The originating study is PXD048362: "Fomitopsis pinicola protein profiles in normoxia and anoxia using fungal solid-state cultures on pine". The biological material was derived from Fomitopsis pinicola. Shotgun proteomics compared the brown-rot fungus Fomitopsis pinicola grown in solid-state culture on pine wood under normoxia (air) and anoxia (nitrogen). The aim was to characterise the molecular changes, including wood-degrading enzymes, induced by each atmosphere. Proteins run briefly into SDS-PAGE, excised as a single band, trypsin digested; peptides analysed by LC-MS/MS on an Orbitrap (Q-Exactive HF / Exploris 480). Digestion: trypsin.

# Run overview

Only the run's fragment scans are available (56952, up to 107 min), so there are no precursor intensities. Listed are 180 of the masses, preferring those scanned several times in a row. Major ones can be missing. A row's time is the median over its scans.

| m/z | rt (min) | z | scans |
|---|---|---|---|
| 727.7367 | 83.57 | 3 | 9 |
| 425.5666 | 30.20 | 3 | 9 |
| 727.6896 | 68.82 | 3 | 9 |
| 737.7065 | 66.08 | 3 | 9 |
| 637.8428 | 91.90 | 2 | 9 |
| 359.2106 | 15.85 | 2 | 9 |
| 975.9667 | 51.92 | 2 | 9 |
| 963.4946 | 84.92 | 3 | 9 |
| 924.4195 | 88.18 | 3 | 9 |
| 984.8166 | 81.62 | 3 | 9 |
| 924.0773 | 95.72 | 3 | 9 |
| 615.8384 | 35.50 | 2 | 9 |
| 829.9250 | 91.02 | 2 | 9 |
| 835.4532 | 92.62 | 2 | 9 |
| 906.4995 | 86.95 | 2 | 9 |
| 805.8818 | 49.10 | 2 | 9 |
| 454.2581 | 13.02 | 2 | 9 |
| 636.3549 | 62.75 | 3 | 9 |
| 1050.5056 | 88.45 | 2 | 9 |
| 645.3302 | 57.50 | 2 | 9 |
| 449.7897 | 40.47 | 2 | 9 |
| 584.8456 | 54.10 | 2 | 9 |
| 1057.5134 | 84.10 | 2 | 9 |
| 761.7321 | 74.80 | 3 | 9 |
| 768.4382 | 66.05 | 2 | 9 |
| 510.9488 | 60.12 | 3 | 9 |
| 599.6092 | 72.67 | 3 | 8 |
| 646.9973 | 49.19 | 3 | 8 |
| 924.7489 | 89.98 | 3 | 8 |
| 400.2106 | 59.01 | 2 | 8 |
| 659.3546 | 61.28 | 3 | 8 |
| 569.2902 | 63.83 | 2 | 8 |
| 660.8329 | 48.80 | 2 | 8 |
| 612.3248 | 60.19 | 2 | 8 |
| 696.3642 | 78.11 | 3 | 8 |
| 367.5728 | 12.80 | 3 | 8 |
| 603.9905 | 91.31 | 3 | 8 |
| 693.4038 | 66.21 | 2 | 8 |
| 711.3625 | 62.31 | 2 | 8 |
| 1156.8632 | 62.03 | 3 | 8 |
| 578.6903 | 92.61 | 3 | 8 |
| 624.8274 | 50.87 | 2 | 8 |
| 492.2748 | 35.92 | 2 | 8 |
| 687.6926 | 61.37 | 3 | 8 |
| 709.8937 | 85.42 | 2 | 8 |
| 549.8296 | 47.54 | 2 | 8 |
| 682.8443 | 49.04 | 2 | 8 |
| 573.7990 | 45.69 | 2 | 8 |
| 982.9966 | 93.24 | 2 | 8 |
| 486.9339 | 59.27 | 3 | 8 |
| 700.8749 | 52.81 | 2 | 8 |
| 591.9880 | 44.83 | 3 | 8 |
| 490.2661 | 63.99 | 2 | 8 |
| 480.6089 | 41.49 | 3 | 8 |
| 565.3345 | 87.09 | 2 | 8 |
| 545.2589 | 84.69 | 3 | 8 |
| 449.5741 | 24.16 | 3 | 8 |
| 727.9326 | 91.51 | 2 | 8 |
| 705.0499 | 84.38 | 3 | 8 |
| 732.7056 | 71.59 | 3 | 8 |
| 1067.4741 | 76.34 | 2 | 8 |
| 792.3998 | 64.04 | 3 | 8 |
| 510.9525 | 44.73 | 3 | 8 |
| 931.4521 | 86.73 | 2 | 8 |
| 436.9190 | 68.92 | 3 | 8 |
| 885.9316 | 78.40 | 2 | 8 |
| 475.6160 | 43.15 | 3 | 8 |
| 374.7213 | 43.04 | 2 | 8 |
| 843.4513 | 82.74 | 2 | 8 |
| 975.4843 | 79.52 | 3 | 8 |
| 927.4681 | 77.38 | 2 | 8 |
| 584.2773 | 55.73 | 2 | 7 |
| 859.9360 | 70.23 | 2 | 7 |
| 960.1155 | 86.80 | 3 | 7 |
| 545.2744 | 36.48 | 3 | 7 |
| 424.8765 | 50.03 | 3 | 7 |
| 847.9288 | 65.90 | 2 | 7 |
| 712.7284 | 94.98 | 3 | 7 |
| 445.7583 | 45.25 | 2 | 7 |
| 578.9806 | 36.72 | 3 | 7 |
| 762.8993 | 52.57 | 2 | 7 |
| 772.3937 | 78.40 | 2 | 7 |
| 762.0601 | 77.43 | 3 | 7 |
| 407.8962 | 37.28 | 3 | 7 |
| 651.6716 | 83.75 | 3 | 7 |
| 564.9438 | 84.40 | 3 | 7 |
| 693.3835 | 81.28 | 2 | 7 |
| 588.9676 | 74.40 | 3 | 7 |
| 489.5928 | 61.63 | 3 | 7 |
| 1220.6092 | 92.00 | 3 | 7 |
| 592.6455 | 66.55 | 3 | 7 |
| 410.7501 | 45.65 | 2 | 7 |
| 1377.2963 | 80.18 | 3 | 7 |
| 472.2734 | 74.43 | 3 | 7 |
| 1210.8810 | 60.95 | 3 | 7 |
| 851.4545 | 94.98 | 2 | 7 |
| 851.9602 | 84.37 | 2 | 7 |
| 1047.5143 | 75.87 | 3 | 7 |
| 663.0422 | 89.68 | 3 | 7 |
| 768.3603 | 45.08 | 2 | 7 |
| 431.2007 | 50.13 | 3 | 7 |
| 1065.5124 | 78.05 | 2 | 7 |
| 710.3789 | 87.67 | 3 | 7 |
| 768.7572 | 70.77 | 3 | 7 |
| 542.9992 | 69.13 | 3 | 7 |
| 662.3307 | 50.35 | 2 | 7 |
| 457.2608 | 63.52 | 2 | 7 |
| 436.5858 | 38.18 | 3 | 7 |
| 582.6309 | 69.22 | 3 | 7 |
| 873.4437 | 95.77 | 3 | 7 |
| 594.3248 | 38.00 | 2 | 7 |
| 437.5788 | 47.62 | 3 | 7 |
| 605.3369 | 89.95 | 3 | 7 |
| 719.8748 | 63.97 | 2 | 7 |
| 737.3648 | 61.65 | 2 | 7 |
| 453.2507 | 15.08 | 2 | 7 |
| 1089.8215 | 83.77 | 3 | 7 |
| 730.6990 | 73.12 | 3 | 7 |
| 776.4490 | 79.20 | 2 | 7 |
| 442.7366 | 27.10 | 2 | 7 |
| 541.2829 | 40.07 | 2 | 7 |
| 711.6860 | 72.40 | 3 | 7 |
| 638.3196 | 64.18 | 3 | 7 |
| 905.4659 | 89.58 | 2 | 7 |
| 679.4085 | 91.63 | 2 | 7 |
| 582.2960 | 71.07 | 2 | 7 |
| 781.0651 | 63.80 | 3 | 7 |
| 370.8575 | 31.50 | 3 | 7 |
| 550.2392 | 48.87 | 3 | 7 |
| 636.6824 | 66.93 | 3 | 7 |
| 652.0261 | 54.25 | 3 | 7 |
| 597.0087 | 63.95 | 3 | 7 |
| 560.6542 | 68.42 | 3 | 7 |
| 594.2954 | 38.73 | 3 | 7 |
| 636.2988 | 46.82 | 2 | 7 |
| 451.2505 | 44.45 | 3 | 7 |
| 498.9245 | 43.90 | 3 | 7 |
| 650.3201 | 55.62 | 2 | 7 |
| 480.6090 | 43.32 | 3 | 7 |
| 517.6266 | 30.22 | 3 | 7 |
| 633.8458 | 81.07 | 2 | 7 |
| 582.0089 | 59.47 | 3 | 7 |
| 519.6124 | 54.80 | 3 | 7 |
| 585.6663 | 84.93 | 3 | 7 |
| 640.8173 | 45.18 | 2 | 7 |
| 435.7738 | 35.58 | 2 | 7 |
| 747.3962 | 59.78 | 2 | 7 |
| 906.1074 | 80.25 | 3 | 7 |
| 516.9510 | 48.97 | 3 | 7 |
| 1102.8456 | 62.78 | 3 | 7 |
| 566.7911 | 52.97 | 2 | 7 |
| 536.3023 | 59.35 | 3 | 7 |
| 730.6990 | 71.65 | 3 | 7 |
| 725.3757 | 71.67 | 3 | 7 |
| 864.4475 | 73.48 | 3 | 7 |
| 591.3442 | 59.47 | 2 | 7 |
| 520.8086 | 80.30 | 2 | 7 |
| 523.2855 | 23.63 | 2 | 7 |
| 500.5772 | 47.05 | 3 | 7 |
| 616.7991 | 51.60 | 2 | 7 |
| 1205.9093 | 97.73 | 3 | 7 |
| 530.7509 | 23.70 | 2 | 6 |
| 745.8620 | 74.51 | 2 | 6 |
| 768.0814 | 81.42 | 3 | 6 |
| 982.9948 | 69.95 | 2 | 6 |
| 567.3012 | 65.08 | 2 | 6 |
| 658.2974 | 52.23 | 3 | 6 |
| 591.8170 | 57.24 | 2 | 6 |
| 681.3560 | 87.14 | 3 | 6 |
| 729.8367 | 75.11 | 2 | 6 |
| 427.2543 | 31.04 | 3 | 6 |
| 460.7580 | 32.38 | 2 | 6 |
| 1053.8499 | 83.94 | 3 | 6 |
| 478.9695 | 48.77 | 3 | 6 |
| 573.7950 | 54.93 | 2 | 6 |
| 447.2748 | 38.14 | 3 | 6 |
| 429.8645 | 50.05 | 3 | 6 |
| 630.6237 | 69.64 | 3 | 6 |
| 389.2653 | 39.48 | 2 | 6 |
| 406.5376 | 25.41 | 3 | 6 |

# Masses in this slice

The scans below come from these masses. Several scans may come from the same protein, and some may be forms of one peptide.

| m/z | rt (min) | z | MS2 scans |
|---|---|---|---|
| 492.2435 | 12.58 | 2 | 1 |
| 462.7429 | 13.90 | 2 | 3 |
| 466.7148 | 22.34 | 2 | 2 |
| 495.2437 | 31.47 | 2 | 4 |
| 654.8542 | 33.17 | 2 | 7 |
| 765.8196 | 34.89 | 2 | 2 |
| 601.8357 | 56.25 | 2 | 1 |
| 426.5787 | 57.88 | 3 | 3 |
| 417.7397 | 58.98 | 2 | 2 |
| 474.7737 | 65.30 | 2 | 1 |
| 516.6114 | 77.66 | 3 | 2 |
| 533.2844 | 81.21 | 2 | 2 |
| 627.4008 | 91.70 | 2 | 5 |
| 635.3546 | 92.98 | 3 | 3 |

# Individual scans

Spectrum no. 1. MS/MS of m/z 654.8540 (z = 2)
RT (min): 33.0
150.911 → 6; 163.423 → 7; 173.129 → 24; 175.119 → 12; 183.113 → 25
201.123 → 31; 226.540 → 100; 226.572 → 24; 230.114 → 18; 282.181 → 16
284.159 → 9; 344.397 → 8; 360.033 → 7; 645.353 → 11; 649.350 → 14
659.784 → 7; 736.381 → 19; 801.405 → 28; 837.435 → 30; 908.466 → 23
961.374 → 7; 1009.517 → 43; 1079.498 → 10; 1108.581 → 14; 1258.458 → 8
Peptide candidates: no peptide assigned

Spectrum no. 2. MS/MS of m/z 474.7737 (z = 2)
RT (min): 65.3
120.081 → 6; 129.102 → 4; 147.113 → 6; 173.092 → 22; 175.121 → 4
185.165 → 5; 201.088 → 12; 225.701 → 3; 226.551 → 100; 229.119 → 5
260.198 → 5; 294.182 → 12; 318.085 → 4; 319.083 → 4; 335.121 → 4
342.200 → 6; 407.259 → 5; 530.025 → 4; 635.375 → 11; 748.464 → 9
Peptide candidates:
1) EAELVFLK, probability 0.98
Peak assignments:
120.08,Imm-F
129.10,y1-H2O
147.11,y1
173.09,a2
201.09,b2
260.20,y2
748.46,y6

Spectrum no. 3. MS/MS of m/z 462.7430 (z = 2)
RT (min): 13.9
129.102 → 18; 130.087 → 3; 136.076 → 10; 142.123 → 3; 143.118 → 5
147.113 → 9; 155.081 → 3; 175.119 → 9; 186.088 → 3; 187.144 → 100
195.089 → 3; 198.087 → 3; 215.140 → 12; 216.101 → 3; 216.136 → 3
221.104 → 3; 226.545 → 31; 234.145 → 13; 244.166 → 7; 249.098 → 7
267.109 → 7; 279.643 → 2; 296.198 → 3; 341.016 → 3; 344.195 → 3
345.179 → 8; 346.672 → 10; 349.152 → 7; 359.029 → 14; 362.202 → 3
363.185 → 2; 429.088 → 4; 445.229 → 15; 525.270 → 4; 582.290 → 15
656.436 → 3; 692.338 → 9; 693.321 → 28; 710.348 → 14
Peptide candidates:
1) TLQGYQSK, probability 0.99
Peak assignments:
129.10,y1-H2O
130.09,y1-NH3
136.08,Imm-Y
147.11,y1
186.09,int QG
187.14,a2
215.14,b2
216.14,y2-H2O
234.15,y2
344.20,y3-H2O
345.18,y3-NH3
346.67,y6-H2O^2
349.15,int QGY
362.20,y3
525.27,y4
582.29,y5
692.34,y6-H2O
693.32,y6-NH3
710.35,y6

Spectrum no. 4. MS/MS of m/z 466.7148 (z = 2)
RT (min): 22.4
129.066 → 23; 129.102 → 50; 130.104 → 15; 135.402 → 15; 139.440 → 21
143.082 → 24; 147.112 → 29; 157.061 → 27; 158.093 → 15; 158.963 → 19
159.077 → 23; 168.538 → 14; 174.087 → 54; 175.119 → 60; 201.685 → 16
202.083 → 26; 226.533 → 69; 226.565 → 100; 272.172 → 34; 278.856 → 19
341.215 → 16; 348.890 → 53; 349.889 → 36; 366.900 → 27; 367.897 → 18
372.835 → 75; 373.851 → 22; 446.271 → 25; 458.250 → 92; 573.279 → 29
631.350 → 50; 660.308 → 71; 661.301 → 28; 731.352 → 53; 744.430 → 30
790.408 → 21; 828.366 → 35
Peptide candidates:
1) NSASDWPR, probability 0.99
Peak assignments:
158.09,y1-NH3
174.09,a2
175.12,y1
202.08,b2
272.17,y2
458.25,y3
573.28,y4
660.31,y5
731.35,y6

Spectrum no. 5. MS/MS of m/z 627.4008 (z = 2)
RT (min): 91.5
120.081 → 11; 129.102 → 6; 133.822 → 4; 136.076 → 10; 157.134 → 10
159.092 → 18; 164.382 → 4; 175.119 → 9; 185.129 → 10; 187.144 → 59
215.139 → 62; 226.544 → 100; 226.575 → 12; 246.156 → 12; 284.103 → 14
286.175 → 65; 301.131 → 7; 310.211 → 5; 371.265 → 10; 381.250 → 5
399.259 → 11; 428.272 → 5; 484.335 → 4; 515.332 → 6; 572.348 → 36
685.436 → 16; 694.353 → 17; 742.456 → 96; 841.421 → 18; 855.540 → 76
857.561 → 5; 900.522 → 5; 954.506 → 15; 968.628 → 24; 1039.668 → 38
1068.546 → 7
Peptide candidates:
1) TLAILGLGGIGLR, probability 0.99
Peak assignments:
157.13,int LA-CO
175.12,y1
185.13,int LA
187.14,a2
215.14,b2
286.18,b3
371.27,a4
381.25,b4-H2O
399.26,b4
428.27,y9^2
515.33,y5
572.35,y6
685.44,y7
742.46,y8
855.54,y9
968.63,y10
1039.67,y11
Probably mixed in: WNLFGYIDAR (2+, m/z 627.82): y2 246.16, b2 301.13, y6 694.35, y7 841.42, y8 954.51, y9 1068.55

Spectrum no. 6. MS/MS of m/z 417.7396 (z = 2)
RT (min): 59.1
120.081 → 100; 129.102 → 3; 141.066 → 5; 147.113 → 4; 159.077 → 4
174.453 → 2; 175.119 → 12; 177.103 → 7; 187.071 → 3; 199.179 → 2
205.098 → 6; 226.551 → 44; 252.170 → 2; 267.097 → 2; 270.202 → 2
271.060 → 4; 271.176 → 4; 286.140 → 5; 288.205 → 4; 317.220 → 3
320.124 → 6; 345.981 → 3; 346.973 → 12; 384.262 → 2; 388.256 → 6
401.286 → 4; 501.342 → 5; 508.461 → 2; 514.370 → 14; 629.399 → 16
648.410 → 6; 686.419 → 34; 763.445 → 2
Peptide candidates:
1) ADFLAGLK, probability 0.99
Peak assignments:
120.08,Imm-F
129.10,y1-H2O
147.11,y1
159.08,a2
187.07,b2
317.22,y3
388.26,y4
501.34,y5
648.41,y6
763.45,y7
Probably mixed in: FGDLILR (2+, m/z 417.25): y1 175.12, b2 205.10, y2 288.21, b3 320.12, y3 401.29, y4 514.37, y5 629.40, y6 686.42

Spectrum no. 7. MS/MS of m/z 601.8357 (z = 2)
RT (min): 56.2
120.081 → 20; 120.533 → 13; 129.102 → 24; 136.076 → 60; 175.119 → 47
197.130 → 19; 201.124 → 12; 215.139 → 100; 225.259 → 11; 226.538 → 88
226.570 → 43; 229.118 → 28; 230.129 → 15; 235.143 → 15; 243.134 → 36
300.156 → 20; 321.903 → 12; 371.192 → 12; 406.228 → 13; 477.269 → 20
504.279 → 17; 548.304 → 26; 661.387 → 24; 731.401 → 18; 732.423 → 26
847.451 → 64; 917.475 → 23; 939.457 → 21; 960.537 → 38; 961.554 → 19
Peptide candidates:
1) EIIDALAATGTK, probability 0.99
Peak assignments:
129.10,y1-H2O
215.14,a2
243.13,b2
300.16,int IDA
371.19,int DALA
406.23,y4
477.27,y5
548.30,y6
661.39,y7
732.42,y8
847.45,y9
960.54,y10

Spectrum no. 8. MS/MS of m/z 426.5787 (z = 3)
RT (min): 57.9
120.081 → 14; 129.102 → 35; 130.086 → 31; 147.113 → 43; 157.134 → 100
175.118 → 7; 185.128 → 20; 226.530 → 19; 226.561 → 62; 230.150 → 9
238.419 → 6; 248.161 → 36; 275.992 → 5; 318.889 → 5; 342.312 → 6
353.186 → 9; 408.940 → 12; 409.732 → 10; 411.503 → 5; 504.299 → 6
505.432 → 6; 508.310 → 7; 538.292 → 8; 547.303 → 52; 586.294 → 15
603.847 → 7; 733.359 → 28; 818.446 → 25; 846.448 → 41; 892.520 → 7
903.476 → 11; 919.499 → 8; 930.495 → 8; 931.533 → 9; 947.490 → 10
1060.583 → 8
Peptide candidates:
1) ALSNLRDFLTK, probability 0.99
Peak assignments:
120.08,Imm-F
129.10,y1-H2O
130.09,y1-NH3
147.11,y1
157.13,a2
185.13,b2
230.15,y2-H2O
248.16,y2
508.31,y4
538.29,y9-H2O^2
547.30,y9^2
603.85,y10^2
892.52,y7

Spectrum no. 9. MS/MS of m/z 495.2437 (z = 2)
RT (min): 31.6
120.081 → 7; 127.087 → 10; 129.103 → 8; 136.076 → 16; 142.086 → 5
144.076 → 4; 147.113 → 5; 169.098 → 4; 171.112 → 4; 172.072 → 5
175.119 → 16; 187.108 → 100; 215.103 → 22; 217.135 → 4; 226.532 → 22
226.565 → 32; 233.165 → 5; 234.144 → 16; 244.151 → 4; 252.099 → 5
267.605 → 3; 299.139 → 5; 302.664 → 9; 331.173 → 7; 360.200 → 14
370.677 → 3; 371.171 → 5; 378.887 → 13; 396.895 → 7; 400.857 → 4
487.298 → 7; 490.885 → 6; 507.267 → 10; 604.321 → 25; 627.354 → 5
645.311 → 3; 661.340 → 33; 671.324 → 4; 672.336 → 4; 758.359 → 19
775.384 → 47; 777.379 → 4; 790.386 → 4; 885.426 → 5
Peptide candidates:
1) DVNGPFGQR, probability 0.99
Peak assignments:
120.08,Imm-F
144.08,int NG-CO
172.07,int NG
175.12,y1
187.11,a2
215.10,b2
302.66,y5^2
331.17,y6^2
360.20,y3
507.27,y4
604.32,y5
661.34,y6
758.36,y7-NH3
775.38,y7

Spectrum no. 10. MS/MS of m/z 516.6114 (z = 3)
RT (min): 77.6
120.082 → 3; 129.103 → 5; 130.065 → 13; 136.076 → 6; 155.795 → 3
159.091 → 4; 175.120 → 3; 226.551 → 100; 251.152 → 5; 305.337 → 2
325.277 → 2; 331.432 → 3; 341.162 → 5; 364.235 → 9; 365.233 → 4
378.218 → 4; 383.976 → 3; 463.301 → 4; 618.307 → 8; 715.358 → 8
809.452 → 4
Peptide candidates:
1) IHLVPWSPPGWMK, probability 0.85
2) something else, probability 0.15
Peak assignments:
129.10,y1-H2O
159.09,Imm-W
251.15,b2
364.24,b3
463.30,b4
618.31,y5
715.36,y6

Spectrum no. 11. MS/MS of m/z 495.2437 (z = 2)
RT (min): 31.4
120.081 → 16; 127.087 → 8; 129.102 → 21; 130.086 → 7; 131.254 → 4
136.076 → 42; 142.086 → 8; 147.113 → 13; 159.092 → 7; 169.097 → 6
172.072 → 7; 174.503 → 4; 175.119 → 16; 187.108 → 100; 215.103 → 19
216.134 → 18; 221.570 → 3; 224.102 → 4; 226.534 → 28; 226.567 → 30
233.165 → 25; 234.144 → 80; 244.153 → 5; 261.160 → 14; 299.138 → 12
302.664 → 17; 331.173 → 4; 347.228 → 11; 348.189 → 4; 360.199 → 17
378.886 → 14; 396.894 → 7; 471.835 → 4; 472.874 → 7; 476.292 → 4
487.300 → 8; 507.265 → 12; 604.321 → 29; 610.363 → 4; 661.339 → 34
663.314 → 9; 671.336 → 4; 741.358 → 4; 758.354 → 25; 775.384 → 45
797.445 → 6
Same precursor as scan 9 and at about the same time. Shared peaks include that scan's y1, y3, y4, y5, y5^2, y6, y6^2 and y7.
Peptide candidates:
1) DVNGPFGQR, probability 0.99
Peak assignments:
120.08,Imm-F
172.07,int NG
175.12,y1
187.11,a2
215.10,b2
302.66,y5^2
331.17,y6^2
360.20,y3
507.27,y4
604.32,y5
661.34,y6
758.35,y7-NH3
775.38,y7

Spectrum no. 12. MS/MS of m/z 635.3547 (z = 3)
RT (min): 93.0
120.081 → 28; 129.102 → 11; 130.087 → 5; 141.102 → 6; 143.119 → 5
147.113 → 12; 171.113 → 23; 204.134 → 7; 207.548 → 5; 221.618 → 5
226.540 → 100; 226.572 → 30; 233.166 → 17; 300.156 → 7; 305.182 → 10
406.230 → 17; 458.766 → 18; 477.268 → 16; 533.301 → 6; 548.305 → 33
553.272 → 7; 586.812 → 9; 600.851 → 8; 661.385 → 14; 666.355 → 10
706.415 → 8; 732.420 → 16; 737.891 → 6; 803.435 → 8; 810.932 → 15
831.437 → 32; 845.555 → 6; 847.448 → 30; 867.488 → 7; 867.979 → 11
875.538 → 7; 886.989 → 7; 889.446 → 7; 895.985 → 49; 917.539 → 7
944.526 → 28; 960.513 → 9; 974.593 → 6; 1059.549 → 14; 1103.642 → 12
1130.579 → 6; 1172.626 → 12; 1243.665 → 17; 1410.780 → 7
Compared with scan 7, this peptide measures about 701.39 Da heavier. Recurring here: that scan's y4, y5, y6, y7, y8 and y9. Shifted by that mass: scan 7's b2 to 944.53 (b8 here).
Peptide candidates:
1) IGLFDREIIDALAATGTK, probability 0.99
Peak assignments:
120.08,Imm-F
129.10,y1-H2O
130.09,y1-NH3
143.12,a2
147.11,y1
171.11,b2
300.16,int IDA
305.18,y3
406.23,y4
477.27,y5
548.31,y6
586.81,b10^2
661.39,y7
732.42,y8
803.44,a7
810.93,y15^2
831.44,b7
847.45,y9
886.99,y17-H2O^2
895.99,y17^2
944.53,b8
1172.63,b10
1243.67,b11
1410.78,b13-NH3

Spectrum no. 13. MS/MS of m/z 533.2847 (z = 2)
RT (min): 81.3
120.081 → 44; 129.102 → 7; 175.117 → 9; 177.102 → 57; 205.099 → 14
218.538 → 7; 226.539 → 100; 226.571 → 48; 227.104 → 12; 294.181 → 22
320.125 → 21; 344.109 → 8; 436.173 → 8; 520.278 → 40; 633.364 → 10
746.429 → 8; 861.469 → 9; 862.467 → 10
Peptide candidates:
1) GFDIIPEFK, probability 0.99
Peak assignments:
120.08,Imm-F
129.10,y1-H2O
177.10,a2
205.10,b2
227.10,int PE
294.18,y2
320.13,b3
520.28,y4
633.36,y5
861.47,y7
862.47,y7 iso1

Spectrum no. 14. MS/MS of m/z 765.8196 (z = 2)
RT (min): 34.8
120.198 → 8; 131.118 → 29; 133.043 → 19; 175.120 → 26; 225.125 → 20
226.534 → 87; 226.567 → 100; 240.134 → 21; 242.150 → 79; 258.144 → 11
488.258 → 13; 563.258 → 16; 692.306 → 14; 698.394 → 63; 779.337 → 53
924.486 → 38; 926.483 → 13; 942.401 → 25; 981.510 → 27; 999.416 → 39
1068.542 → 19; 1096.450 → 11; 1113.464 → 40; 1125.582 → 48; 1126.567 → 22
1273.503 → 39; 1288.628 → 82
Peptide candidates:
1) ASVC(cam)NGYSELC(cam)DR, probability 0.99
Peak assignments:
133.04,Imm-C(cam)
175.12,y1
240.13,b3-H2O
258.14,b3
563.26,y4
692.31,y5
779.34,y6
942.40,y7
999.42,y8
1096.45,y9-NH3
1113.46,y9
1273.50,y10
Probably mixed in: IQYGSGPEPIQANR (2+, m/z 765.39): b2 242.15, y4 488.26, y6 698.39, y8 924.49, y9 981.51, y10 1068.54, y12 1288.63

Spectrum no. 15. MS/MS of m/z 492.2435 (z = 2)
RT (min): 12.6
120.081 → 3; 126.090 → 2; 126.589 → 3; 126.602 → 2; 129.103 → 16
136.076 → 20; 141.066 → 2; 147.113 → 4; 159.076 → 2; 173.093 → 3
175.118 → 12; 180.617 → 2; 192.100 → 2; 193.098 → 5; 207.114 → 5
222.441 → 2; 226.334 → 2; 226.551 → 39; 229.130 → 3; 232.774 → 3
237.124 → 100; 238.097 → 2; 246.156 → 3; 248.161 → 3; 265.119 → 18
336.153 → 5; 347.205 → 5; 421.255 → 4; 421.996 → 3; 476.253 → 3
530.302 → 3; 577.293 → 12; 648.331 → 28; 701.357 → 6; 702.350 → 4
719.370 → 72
Peptide candidates:
1) TYAATETAR, probability 0.99
Peak assignments:
136.08,Imm-Y
173.09,int AT
175.12,y1
229.13,y2-NH3
237.12,a2
246.16,y2
265.12,b2
336.15,b3
347.21,y3
476.25,y4
577.29,y5
648.33,y6
701.36,y7-H2O
702.35,y7-NH3
719.37,y7

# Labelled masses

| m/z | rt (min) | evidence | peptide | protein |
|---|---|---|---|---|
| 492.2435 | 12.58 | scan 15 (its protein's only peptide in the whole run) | TYAATETAR | Serine aminopeptidase S33 domain-containing protein (S8EAX6) (rests on one peptide) |
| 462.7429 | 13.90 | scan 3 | TLQGYQSK | Glycosyl hydrolase family 30 TIM-barrel domain-containing protein (S8DVA9) |
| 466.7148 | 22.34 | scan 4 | NSASDWPR | Glycosyl hydrolase family 30 TIM-barrel domain-containing protein (S8DVA9) |
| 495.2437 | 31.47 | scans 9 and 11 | DVNGPFGQR | Glycosyl hydrolase family 30 TIM-barrel domain-containing protein (S8DVA9) |
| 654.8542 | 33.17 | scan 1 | unassigned | - |
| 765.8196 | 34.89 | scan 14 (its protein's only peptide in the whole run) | ASVC(cam)NGYSELC(cam)DR | PLC-like phosphodiesterase (A0A165UIZ3) (rests on one peptide) |
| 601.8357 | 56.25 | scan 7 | EIIDALAATGTK | 2-hydroxyacid dehydrogenase (S8DML3) |
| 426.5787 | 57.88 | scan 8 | ALSNLRDFLTK | 2-hydroxyacid dehydrogenase (S8DML3) |
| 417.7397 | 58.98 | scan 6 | ADFLAGLK | 2-hydroxyacid dehydrogenase (S8DML3) |
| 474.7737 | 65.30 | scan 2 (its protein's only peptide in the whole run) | EAELVFLK | Proline-specific peptidase (A0A165PUM0) (rests on one peptide) |
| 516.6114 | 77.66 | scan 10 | IHLVPWSPPGWMK | Glycosyl hydrolase family 30 TIM-barrel domain-containing protein (S8DVA9) |
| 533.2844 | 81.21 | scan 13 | GFDIIPEFK | 2-hydroxyacid dehydrogenase (S8DML3) |
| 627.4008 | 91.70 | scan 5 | TLAILGLGGIGLR | 2-hydroxyacid dehydrogenase (S8DML3) |
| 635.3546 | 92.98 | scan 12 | IGLFDREIIDALAATGTK | 2-hydroxyacid dehydrogenase (S8DML3) |

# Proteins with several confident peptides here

- Scans 3, 4, 9, 10 and 11: 4 peptides of Glycosyl hydrolase family 30 TIM-barrel domain-containing protein (FOMPIDRAFT_60443, S8DVA9, Fomitopsis schrenkii). These scans cover residues 171-183, 208-215, 411-419 and 442-449 of its 499 residues.
- Scans 5, 6, 7, 8, 12 and 13: 6 peptides of 2-hydroxyacid dehydrogenase (FOMPIDRAFT_1026385, S8DML3, Fomitopsis schrenkii). These scans cover residues 36-43, 64-81, 159-171, 312-322 and 325-333 of its 333 residues.